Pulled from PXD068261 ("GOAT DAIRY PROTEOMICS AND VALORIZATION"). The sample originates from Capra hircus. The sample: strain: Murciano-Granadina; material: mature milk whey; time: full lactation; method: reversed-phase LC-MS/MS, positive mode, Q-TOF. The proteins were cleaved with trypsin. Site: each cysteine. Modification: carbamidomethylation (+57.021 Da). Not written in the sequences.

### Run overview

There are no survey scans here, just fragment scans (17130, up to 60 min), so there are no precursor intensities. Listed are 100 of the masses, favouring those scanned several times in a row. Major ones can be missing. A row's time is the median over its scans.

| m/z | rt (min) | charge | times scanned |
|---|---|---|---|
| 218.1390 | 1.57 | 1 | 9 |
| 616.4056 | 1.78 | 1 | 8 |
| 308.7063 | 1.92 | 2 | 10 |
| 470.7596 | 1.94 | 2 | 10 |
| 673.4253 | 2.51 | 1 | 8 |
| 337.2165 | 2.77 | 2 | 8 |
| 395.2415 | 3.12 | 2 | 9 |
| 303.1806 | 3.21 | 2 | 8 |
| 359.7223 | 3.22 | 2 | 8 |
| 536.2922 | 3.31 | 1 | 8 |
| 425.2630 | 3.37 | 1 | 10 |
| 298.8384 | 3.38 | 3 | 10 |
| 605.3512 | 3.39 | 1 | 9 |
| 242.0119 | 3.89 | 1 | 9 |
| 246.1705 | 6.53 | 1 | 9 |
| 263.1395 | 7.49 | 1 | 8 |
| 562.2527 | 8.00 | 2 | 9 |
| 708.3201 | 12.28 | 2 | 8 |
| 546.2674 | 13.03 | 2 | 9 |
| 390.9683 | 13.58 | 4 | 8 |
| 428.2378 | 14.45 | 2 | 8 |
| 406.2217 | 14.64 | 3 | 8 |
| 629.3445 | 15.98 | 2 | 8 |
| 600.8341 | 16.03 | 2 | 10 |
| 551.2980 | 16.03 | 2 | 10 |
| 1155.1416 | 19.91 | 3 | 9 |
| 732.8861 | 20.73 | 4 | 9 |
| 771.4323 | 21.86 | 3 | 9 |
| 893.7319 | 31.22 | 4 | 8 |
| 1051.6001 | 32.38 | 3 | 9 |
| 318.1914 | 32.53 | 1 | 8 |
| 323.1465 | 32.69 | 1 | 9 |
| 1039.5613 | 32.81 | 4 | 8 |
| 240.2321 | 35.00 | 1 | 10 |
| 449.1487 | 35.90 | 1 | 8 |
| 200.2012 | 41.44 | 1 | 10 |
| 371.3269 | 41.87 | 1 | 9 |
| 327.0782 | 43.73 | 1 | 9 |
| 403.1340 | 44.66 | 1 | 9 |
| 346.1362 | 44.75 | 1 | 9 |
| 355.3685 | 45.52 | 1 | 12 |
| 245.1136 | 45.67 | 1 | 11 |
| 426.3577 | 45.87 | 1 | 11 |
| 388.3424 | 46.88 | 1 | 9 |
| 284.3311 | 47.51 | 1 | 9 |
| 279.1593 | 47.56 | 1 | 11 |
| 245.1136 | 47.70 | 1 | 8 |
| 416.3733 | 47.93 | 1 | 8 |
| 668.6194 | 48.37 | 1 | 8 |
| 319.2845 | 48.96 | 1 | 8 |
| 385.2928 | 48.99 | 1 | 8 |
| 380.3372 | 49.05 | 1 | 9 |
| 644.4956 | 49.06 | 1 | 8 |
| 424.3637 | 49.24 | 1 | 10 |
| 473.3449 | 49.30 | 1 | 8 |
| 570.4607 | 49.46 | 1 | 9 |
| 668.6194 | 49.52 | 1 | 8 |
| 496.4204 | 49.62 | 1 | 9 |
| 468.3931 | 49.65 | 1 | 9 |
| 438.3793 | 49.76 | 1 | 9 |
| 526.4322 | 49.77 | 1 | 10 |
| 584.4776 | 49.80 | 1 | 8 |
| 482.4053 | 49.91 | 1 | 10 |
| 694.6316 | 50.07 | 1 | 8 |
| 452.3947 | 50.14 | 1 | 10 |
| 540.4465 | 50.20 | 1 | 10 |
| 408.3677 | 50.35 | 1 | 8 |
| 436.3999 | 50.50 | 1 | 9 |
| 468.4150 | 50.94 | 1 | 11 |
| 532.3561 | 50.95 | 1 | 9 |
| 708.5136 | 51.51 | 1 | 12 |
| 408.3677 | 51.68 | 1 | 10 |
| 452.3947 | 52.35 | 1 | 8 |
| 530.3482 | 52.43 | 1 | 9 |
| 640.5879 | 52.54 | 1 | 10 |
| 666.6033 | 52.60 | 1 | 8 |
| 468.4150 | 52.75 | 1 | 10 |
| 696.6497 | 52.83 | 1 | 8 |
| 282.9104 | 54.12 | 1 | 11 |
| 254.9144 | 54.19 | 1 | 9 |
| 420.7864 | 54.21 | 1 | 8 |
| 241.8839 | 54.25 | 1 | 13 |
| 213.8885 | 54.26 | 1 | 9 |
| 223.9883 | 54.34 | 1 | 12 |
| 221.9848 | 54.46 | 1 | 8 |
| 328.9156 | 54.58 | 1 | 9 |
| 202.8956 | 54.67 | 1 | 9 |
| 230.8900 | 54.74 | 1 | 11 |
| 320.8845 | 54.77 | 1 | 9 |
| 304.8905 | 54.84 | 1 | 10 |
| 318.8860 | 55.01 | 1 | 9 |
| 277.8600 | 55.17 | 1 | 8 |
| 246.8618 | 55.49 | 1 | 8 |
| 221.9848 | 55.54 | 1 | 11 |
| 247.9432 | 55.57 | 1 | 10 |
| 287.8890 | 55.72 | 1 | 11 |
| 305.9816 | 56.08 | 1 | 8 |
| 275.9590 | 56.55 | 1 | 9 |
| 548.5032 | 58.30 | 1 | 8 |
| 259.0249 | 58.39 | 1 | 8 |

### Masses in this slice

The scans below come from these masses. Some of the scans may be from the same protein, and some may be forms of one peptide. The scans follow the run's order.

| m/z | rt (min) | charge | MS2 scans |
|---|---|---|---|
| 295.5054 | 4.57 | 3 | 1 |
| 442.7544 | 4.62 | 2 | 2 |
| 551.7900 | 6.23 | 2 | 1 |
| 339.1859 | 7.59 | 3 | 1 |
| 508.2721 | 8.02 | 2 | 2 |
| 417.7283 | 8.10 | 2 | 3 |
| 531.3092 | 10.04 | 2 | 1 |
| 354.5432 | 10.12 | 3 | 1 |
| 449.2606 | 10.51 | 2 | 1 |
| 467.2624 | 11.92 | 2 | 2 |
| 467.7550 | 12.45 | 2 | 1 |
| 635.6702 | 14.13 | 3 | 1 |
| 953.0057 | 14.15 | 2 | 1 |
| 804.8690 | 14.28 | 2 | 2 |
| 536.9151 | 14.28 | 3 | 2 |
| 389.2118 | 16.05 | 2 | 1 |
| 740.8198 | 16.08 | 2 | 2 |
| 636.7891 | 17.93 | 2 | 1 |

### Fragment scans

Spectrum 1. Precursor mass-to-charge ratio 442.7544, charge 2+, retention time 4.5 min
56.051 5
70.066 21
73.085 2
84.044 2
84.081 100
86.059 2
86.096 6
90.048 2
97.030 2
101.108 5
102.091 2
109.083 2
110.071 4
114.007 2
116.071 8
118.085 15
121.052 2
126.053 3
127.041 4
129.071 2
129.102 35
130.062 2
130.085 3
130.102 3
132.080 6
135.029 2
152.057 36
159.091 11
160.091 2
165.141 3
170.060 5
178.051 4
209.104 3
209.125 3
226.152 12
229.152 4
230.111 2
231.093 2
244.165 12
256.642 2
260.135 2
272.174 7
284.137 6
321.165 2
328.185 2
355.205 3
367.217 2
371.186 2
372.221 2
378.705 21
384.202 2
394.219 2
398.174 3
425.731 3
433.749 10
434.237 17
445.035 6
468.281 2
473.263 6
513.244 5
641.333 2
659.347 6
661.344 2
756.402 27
Marked peaks:
P immonium: 70.066
Q-NH3 immonium: 84.044
K-NH3 immonium: 84.081
a1: 101.108
y1-H2O: 129.102
y1-NH3: 130.085
W immonium: 159.091
b2-NH3: 209.125
b2: 226.152
y2: 244.165
y3: 372.221
y6 2+: 378.705
b3-H2O: 394.219
precursor-H2O 2+: 433.749
precursor-NH3 2+: 434.237
y4: 473.263
internal PWTQ: 513.244
b5: 641.333
y5: 659.347
y6: 756.402
Ranked matches: {"KPWTQPK": "95%"}
Protein: Alpha-S2-casein (CSN1S2, P33049)

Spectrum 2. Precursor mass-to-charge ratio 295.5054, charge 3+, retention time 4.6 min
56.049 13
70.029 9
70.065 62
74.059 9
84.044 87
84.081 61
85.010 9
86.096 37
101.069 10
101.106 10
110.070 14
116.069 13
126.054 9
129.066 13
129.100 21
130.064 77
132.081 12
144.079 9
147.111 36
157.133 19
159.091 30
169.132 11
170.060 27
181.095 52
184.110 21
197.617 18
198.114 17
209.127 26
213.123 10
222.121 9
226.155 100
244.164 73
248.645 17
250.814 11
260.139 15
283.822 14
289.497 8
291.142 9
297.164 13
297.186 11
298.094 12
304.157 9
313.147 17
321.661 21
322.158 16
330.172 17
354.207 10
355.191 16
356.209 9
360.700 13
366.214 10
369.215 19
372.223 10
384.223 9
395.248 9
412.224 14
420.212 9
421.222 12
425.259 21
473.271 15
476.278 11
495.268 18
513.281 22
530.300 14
The same neutral mass as scan 1, at another charge and at about the same time. The peaks in common include that scan's b2, y2, y3 and y4.
Marked peaks:
P immonium: 70.065
y1 2+: 74.059
Q-NH3 immonium: 84.044
K-NH3 immonium: 84.081
a1: 101.106
y1: 147.111
W immonium: 159.091
b3-H2O 2+: 197.617
b2-NH3: 209.127
b2: 226.155
y2: 244.164
precursor-H2O 3+: 289.497
y5-NH3 2+: 321.661
y3: 372.223
y4: 473.271
b4-H2O: 495.268
b4: 513.281
Ranked matches: {"KPWTQPK": "95%"}
Protein: Alpha-S2-casein (CSN1S2, P33049)

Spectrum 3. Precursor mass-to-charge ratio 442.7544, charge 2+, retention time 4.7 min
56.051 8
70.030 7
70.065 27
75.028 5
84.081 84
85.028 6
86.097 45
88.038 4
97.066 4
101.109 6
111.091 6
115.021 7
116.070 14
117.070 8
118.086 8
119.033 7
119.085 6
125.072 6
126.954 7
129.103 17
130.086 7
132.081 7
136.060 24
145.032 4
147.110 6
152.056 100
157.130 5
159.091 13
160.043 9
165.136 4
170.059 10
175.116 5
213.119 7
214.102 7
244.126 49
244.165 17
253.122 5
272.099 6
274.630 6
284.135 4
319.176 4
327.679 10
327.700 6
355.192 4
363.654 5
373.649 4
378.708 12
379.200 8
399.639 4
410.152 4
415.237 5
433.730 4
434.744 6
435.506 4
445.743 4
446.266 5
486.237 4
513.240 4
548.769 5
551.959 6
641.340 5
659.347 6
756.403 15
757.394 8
The same neutral mass and time as scan 1, whose b5, y2, y5, y6 and y6 2+ are here too. So this is probably the same peptide, although on its own this scan gives no match.
Marked peaks: no ion series assigned
Ranked matches: unassigned

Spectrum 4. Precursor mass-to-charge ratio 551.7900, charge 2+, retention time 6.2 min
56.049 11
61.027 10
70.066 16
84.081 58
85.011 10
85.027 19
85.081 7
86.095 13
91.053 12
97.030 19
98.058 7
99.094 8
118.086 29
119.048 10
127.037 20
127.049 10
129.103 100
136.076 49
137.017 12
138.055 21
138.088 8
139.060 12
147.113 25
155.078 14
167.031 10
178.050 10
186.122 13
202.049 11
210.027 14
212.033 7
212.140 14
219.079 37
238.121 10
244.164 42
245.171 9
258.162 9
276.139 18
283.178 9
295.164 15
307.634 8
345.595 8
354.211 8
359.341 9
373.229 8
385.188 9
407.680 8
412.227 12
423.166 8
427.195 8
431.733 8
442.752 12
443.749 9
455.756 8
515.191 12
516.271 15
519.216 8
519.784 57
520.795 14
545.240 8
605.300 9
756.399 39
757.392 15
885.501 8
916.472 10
Marked peaks:
P immonium: 70.066
K-NH3 immonium: 84.081
y1-H2O: 129.103
y1: 147.113
b2: 219.079
y2: 244.164
b3-CH4SO: 283.178
y3-H2O: 354.211
b4-NH3: 427.195
y7 2+: 442.752
y8 2+: 516.271
y6: 756.399
Ranked matches: {"AM[Oxidation]KPWTQPK": "99%"}
Protein: Alpha-S2-casein (CSN1S2, P33049)

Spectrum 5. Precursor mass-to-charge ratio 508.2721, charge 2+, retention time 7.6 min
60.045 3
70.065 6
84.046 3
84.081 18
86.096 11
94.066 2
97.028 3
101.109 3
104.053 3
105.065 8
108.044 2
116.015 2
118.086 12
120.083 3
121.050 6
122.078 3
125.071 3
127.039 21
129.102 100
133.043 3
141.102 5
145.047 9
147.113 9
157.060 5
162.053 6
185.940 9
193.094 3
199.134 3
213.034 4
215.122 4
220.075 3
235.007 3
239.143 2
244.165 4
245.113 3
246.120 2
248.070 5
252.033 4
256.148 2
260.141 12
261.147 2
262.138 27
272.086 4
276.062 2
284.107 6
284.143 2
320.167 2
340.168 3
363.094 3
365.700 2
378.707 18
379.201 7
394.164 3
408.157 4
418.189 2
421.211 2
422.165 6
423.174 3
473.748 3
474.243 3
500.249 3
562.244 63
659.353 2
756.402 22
Compared with scan 1, this peptide measures about 131.04 Da heavier. Shared peaks include scan 1's y2, y5, y6 and y6 2+.
Marked peaks:
P immonium: 70.065
K-NH3 immonium: 84.081
M immonium: 104.053
y1-H2O: 129.102
y1: 147.113
y2: 244.165
b2: 260.141
b3-NH3: 340.168
y6 2+: 378.707
y5: 659.353
y6: 756.402
Ranked matches: {"MKPWTQPK": "90%"}
Protein: Alpha-S2-casein (CSN1S2, P33049)

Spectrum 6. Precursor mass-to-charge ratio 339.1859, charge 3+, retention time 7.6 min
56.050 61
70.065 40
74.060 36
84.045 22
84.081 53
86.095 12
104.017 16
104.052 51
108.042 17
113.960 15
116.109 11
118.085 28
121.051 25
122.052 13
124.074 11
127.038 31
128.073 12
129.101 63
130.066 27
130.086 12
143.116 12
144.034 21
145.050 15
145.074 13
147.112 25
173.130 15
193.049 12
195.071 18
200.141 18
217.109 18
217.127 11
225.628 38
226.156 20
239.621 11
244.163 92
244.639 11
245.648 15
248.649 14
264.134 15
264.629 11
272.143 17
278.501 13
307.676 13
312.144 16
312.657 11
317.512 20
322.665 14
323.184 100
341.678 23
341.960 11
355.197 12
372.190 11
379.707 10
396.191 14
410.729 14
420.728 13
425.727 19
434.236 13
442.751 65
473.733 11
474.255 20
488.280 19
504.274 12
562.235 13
Compared with scan 2, the neutral mass is about 131.04 Da heavier. Shared peaks include scan 2's y1, y1 2+ and y2.
Marked peaks:
P immonium: 70.065
y1 2+: 74.060
Q-NH3 immonium: 84.045
K-NH3 immonium: 84.081
M immonium: 104.052
y1-H2O: 129.101
y1-NH3: 130.086
y1: 147.112
y2-H2O: 226.156
y2: 244.163
b4 2+: 272.143
b5 2+: 322.665
y3-NH3: 355.197
y7-NH3 2+: 434.236
y7 2+: 442.751
Ranked matches: {"MKPWTQPK": "95%"}
Protein: Alpha-S2-casein (CSN1S2, P33049)

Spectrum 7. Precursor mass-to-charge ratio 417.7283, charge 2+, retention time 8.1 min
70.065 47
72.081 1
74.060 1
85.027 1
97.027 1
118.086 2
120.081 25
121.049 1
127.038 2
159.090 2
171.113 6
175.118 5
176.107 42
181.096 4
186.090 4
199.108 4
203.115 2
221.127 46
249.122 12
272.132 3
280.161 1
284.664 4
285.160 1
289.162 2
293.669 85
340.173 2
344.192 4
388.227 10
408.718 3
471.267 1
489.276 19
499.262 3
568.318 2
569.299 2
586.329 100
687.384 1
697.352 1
Marked peaks:
P immonium: 70.065
V immonium: 72.081
T immonium: 74.060
F immonium: 120.081
internal TP-CO: 171.113
y1: 175.118
internal TP-H2O: 181.096
internal TP: 199.108
a2: 221.127
b2: 249.122
y2-NH3: 272.132
y5-H2O 2+: 284.664
y5-NH3 2+: 285.160
y2: 289.162
y5 2+: 293.669
y6 2+: 344.192
y3: 388.227
precursor-H2O 2+: 408.718
y4-H2O: 471.267
y4: 489.276
y5-H2O: 568.318
y5-NH3: 569.299
y5: 586.329
y6: 687.384
Ranked matches: {"FTPTVNR": "99%"}
Protein: Alpha-S2-casein (CSN1S2, P33049)

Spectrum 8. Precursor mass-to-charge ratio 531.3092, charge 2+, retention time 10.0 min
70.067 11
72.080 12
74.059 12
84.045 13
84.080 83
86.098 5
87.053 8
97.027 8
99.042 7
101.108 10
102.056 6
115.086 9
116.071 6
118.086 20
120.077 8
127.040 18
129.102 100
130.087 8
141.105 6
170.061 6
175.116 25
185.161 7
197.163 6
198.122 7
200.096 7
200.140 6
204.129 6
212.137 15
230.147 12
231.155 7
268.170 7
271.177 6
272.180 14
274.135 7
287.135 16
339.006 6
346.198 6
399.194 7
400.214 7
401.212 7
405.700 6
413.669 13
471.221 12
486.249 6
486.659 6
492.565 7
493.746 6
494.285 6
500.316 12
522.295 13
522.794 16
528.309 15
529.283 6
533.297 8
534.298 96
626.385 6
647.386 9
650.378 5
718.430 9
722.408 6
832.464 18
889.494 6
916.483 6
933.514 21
Marked peaks:
P immonium: 70.067
V immonium: 72.080
T immonium: 74.059
K-NH3 immonium: 84.080
L/I immonium: 86.098
N immonium: 87.053
a1: 101.108
y1: 175.116
b2-H2O: 212.137
b2: 230.147
internal TNA: 287.135
internal TNAI: 400.214
a5: 500.316
precursor-H2O 2+: 522.295
precursor-NH3 2+: 522.794
b5: 528.309
y4: 534.298
y5: 647.386
y6: 718.430
y7: 832.464
y8-NH3: 916.483
y8: 933.514
Ranked matches: {"KTNAIPYVR": "99%"}
Protein: Alpha-S2-casein (CSN1S2, P33049)

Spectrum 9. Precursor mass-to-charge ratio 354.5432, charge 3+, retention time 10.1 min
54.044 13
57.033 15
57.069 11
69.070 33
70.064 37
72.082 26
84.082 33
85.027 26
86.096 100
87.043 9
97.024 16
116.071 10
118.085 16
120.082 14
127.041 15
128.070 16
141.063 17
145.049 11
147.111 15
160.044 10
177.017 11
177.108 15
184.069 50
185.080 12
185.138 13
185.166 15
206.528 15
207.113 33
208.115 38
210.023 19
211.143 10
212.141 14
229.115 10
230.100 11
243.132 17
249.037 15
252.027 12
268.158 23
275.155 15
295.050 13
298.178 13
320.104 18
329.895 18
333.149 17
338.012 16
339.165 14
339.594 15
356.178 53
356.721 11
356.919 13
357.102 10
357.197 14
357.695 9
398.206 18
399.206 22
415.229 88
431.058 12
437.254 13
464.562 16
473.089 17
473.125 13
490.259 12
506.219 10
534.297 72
Marked peaks: no ion series assigned
Ranked matches: no peptide assigned

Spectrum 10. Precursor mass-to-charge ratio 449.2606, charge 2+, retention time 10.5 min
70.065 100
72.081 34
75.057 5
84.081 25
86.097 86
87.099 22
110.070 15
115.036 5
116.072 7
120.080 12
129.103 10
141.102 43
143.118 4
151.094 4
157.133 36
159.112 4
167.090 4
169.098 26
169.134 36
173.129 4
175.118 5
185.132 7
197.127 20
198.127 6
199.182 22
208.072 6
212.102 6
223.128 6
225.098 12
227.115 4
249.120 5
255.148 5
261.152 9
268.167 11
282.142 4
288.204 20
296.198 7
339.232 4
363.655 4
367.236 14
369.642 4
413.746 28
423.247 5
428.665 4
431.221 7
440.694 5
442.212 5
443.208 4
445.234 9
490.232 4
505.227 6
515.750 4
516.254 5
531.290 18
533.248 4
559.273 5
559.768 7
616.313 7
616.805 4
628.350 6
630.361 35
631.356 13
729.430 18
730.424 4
Marked peaks:
P immonium: 70.065
V immonium: 72.081
L/I immonium: 86.097
a2: 141.102
b2: 169.098
y1: 175.118
b3: 268.167
y2: 288.204
internal PVV: 296.198
b4: 367.236
y7 2+: 413.746
y4: 531.290
y5: 630.361
y6: 729.430
Ranked matches: {"APVVNELR": "99%"}
Protein: C-X-C motif chemokine (A0A8C2SBI4)

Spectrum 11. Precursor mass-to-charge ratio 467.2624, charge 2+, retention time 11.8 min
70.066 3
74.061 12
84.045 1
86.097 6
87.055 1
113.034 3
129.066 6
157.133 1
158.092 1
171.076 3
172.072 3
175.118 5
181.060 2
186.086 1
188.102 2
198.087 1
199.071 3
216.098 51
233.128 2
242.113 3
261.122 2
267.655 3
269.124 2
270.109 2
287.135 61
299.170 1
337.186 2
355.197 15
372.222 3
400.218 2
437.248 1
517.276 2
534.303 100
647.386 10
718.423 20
Against scan 8, the neutral mass is about 128.09 Da lighter. The peaks in common include scan 8's y1, y4, y5 and y6. Moved by the same mass: that scan's b5 to 400.218 (b4 here).
Marked peaks:
P immonium: 70.066
a1: 74.061
L/I immonium: 86.097
N immonium: 87.055
y1-NH3: 158.092
y1: 175.118
internal NA: 186.086
a2: 188.102
b2-H2O: 198.087
b2-NH3: 199.071
b2: 216.098
internal PY-CO: 233.128
internal PY: 261.122
y4 2+: 267.655
b3-H2O: 269.124
b3-NH3: 270.109
b3: 287.135
internal NAI: 299.170
a4: 372.222
b4: 400.218
y3: 437.248
y4-NH3: 517.276
y4: 534.303
y5: 647.386
y6: 718.423
Ranked matches: {"TNAIPYVR": "99%"}
Protein: Alpha-S2-casein (CSN1S2, P33049)

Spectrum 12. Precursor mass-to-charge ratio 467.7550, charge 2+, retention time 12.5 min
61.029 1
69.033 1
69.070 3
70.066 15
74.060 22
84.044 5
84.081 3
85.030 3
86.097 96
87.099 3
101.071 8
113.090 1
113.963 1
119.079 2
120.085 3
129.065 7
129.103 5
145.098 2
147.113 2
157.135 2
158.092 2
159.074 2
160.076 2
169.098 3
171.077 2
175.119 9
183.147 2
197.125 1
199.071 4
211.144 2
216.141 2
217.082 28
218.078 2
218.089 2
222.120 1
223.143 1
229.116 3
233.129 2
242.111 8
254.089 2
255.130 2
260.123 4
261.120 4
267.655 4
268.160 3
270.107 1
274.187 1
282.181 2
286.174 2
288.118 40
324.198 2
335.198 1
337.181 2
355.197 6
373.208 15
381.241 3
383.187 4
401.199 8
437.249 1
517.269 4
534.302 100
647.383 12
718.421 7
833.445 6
Relative to scan 11, the neutral mass is about 0.99 Da heavier. Shared peaks include that scan's y1, y3, y4, y4 2+, y5 and y6. Moved by the same mass: scan 11's b2 to 217.082, b3 to 288.118, b4 to 401.199.
Marked peaks:
P immonium: 70.066
a1: 74.060
L/I immonium: 86.097
L/I immonium iso1: 87.099
y1-NH3: 158.092
y1: 175.119
internal IP-CO: 183.147
b2-H2O: 199.071
internal IP: 211.144
b2: 217.082
internal PY-CO: 233.129
a3: 260.123
internal PY: 261.120
y4 2+: 267.655
b3-H2O: 270.107
y2: 274.187
internal AIP: 282.181
b3: 288.118
y5 2+: 324.198
a4: 373.208
b4-H2O: 383.187
b4: 401.199
y3: 437.249
y4-NH3: 517.269
y4: 534.302
y5: 647.383
y6: 718.421
y7: 833.445
Ranked matches: {"TN[Deamidated]AIPYVR": "99%"}
Protein: Alpha-S2-casein (CSN1S2, P33049)

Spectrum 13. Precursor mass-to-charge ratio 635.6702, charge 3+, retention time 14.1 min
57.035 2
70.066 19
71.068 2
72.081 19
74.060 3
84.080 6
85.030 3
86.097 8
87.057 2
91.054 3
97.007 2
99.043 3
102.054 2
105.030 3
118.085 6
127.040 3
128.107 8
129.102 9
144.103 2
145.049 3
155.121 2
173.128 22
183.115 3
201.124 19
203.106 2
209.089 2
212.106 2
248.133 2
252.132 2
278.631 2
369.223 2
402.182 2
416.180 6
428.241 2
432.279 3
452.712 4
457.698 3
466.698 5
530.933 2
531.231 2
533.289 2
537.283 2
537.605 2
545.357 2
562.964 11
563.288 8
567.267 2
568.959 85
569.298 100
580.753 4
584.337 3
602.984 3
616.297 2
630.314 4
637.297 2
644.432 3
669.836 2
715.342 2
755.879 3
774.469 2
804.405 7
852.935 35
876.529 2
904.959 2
Marked peaks:
P immonium: 70.066
P immonium iso1: 71.068
V immonium: 72.081
y1 2+: 74.060
K-NH3 immonium: 84.080
L/I immonium: 86.097
E immonium: 102.054
y1-H2O: 129.102
a2: 173.128
b2-H2O: 183.115
b2: 201.124
internal PPG: 252.132
y4: 432.279
y5: 545.357
y16 3+: 568.959
y16 3+ iso1: 569.298
y6: 644.432
y12-H2O 2+: 669.836
y14 2+: 755.879
y15 2+: 804.405
y16 2+: 852.935
Ranked matches: {"VTPPGPHCGQTEVIATLK": "90%"}
Protein: C-X-C motif chemokine (A0A8C2SBI4)

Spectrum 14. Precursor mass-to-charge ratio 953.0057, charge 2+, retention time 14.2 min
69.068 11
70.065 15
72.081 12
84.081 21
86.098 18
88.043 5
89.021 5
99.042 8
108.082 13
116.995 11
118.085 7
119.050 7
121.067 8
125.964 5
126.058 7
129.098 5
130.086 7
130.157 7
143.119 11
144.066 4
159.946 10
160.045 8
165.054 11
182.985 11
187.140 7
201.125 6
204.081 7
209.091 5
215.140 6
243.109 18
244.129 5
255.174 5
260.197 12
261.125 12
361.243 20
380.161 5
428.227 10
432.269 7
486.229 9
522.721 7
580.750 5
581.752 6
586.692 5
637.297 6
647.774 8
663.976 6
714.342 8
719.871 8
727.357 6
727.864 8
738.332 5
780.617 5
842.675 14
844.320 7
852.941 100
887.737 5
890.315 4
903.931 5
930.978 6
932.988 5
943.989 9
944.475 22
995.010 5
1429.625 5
Marked peaks:
P immonium: 70.065
V immonium: 72.081
K-NH3 immonium: 84.081
L/I immonium: 86.098
y1-NH3: 130.086
b2: 201.125
y2: 260.197
y3: 361.243
y16 2+: 852.941
precursor-H2O 2+: 943.989
precursor-NH3 2+: 944.475
Ranked matches: {"VTPPGPHCGQTEVIATLK": "60%"}
Protein: C-X-C motif chemokine (A0A8C2SBI4), if the peptide is right

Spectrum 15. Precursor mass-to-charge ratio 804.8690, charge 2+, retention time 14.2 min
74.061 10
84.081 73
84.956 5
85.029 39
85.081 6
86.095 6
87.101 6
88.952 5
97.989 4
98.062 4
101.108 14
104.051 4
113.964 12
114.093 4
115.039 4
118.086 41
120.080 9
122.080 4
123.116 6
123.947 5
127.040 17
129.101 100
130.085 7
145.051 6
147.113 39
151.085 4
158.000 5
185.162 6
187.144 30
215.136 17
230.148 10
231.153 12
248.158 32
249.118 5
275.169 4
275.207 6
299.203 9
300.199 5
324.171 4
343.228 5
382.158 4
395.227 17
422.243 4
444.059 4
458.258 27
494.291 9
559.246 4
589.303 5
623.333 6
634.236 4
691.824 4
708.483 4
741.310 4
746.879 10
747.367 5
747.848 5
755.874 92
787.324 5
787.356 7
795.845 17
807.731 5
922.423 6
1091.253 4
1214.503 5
Marked peaks:
T immonium: 74.061
K-NH3 immonium: 84.081
L/I immonium: 86.095
a1: 101.108
M immonium: 104.051
F immonium: 120.080
y1-H2O: 129.101
y1-NH3: 130.085
y1: 147.113
b2: 230.148
y2: 248.158
b3: 343.228
y3: 395.227
b4: 458.258
y4: 494.291
b5: 589.303
y5: 623.333
y12-H3PO4 2+: 691.824
precursor-H3PO4 2+: 755.874
b7-H3PO4: 787.356
precursor-H2O 2+: 795.845
b10: 1214.503
Ranked matches: {"KTIDMES[Phospho]TEVFTK": "90%"}
Protein: Alpha-S2-casein (CSN1S2, P33049)

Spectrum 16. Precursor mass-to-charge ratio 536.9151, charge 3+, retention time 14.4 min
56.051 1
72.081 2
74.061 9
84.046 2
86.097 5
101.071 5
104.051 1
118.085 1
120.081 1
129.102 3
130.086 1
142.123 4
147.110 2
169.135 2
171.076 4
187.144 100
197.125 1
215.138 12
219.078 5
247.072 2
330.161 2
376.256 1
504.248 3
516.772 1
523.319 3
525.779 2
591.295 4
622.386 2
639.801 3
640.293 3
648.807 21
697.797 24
Marked peaks:
V immonium: 72.081
y1 2+: 74.061
E-H2O immonium: 84.046
L/I immonium: 86.097
M immonium: 104.051
F immonium: 120.081
y1-H2O: 129.102
y1-NH3: 130.086
y1: 147.110
a2: 187.144
b2-H2O: 197.125
b2: 215.138
internal DM-CO: 219.078
internal DM: 247.072
b3: 330.161
y3: 376.256
precursor-H3PO4 3+: 504.248
y4: 523.319
y9-H3PO4 2+: 525.779
y10-H3PO4 2+: 591.295
y5: 622.386
y10 2+: 640.293
y11-H3PO4 2+: 648.807
y11 2+: 697.797
Ranked matches: {"TIDMES[Phospho]TEVFTKK": "90%"}
Protein: Alpha-S2-casein (CSN1S2, P33049)

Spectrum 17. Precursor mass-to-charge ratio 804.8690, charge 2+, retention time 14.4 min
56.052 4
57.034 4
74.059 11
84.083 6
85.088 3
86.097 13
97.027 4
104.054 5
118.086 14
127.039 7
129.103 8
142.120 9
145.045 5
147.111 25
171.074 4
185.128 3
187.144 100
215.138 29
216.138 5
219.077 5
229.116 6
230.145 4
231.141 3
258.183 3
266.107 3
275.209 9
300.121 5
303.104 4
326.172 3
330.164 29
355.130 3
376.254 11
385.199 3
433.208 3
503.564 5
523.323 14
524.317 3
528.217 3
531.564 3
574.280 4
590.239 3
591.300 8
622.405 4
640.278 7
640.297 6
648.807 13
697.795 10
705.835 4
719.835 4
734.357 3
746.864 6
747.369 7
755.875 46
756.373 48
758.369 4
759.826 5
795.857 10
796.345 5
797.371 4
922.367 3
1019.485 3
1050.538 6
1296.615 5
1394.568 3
Same neutral mass as scan 16, in a different charge state and at about the same time. The peaks in common include scan 16's b2, b3, y1, y3, y4, y10 2+ and y11 2+.
Marked peaks:
a1: 74.059
L/I immonium: 86.097
M immonium: 104.054
y1-H2O: 129.103
y1: 147.111
a2: 187.144
b2: 215.138
internal ID: 229.116
y2-NH3: 258.183
y2: 275.209
b3: 330.164
y3: 376.254
y4: 523.323
b5: 590.239
y10-H3PO4 2+: 591.300
y10 2+: 640.278
y11-H3PO4 2+: 648.807
y11 2+: 697.795
precursor-H3PO4 2+: 755.875
precursor-H3PO4 2+ iso1: 756.373
precursor-H2O 2+: 795.857
precursor-NH3 2+: 796.345
y8: 1019.485
y9-H3PO4: 1050.538
y11-H3PO4: 1296.615
y11: 1394.568
Ranked matches: {"TIDMES[Phospho]TEVFTKK": "95%"}
Protein: Alpha-S2-casein (CSN1S2, P33049)

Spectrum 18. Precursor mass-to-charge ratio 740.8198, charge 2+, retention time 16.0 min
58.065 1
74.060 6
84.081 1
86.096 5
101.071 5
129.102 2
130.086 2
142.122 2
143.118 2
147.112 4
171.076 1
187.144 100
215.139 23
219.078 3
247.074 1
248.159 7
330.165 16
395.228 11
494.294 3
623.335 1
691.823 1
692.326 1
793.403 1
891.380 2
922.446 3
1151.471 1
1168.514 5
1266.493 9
Relative to scan 15, the neutral mass is about 128.10 Da lighter. Recurring here: that scan's y1, y2, y3, y4 and y5. Moved by the same mass: that scan's b4 to 330.165 (b3 here).
Marked peaks:
a1: 74.060
K-NH3 immonium: 84.081
L/I immonium: 86.096
y1-H2O: 129.102
y1-NH3: 130.086
y1: 147.112
a2: 187.144
b2: 215.139
internal DM-CO: 219.078
internal DM: 247.074
y2: 248.159
b3: 330.165
y3: 395.228
y4: 494.294
y5: 623.335
precursor-H3PO4 2+: 691.823
precursor-H3PO4 2+ iso1: 692.326
y7-H3PO4: 793.403
y7: 891.380
y8-H3PO4: 922.446
y9: 1151.471
y10-H3PO4: 1168.514
y10: 1266.493
Ranked matches: {"TIDMES[Phospho]TEVFTK": "95%"}
Protein: Alpha-S2-casein (CSN1S2, P33049)

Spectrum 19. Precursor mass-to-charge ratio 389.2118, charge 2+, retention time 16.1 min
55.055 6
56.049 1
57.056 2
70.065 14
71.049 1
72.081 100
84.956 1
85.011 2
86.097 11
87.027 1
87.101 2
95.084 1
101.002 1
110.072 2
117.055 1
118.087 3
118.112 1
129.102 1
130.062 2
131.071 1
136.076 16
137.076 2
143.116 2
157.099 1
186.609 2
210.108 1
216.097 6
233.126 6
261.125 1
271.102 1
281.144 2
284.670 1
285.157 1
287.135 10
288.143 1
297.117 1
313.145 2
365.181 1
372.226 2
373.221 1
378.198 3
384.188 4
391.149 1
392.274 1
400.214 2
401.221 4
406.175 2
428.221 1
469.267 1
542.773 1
Marked peaks: no ion series assigned
Ranked matches: no reliable match

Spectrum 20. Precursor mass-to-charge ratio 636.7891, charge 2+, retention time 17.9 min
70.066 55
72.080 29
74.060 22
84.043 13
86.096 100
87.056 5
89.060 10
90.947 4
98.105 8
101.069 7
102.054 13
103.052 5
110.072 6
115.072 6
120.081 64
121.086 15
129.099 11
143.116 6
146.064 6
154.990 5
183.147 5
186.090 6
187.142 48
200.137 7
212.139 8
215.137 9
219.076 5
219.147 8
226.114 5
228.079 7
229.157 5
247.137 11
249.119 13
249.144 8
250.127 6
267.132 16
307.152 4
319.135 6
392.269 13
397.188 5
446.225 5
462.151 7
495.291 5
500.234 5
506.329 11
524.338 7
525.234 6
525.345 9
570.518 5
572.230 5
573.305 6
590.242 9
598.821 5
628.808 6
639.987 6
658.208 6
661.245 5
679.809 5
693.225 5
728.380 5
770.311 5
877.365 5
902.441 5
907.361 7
Marked peaks:
V immonium: 72.080
a1: 74.060
E-H2O immonium: 84.043
L/I immonium: 86.096
y1-H2O: 102.054
F immonium: 120.081
F immonium iso1: 121.086
a2: 187.142
b2: 215.137
y2-H2O: 249.119
y2: 267.132
b5-H2O: 572.230
b5: 590.242
b8: 907.361
Ranked matches: {"TIDMESTEVFT": "45%"}
Protein: Alpha-S2-casein (CSN1S2, P33049), if the peptide is right

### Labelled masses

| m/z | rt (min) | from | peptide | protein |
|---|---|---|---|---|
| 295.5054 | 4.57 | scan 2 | KPWTQPK | CSN1S2 |
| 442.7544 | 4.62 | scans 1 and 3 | KPWTQPK | CSN1S2 |
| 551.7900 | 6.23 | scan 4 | AM[Oxidation]KPWTQPK | CSN1S2 |
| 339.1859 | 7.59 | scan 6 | MKPWTQPK | CSN1S2 |
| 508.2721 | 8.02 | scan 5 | MKPWTQPK | CSN1S2 |
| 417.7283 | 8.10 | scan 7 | FTPTVNR | CSN1S2 |
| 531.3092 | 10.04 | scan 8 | KTNAIPYVR | CSN1S2 |
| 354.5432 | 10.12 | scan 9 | unknown | - |
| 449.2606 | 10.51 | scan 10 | APVVNELR | C-X-C motif chemokine (A0A8C2SBI4) |
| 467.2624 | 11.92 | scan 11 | TNAIPYVR | CSN1S2 |
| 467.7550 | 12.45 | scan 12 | TN[Deamidated]AIPYVR | CSN1S2 |
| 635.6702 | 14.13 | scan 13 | VTPPGPHCGQTEVIATLK | C-X-C motif chemokine (A0A8C2SBI4) |
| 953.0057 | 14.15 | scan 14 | VTPPGPHCGQTEVIATLK (uncertain) | C-X-C motif chemokine (A0A8C2SBI4), if the peptide is right |
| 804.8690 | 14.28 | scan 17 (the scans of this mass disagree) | TIDMES[Phospho]TEVFTKK | CSN1S2 |
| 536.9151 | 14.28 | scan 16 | TIDMES[Phospho]TEVFTKK | CSN1S2 |
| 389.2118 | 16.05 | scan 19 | unknown | - |
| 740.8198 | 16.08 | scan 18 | TIDMES[Phospho]TEVFTK | CSN1S2 |
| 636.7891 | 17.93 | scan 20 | TIDMESTEVFT (only a guess) | CSN1S2, if the peptide is right |

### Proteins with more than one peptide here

- Scans 1, 2, 4, 5, 6, 7, 8, 11, 12, 15, 16, 17 and 18: 9 peptides of Alpha-S2-casein (CSN1S2, P33049). These scans cover residues 135-141, 153-166 and 205-221 of its 223 residues. Scan 20 may belong here too.
- Scans 10 and 13: 2 peptides of C-X-C motif chemokine (A0A8C2SBI4). These scans cover residues 61-68 and 88-105 of its 129 residues. Scan 14 may belong here too.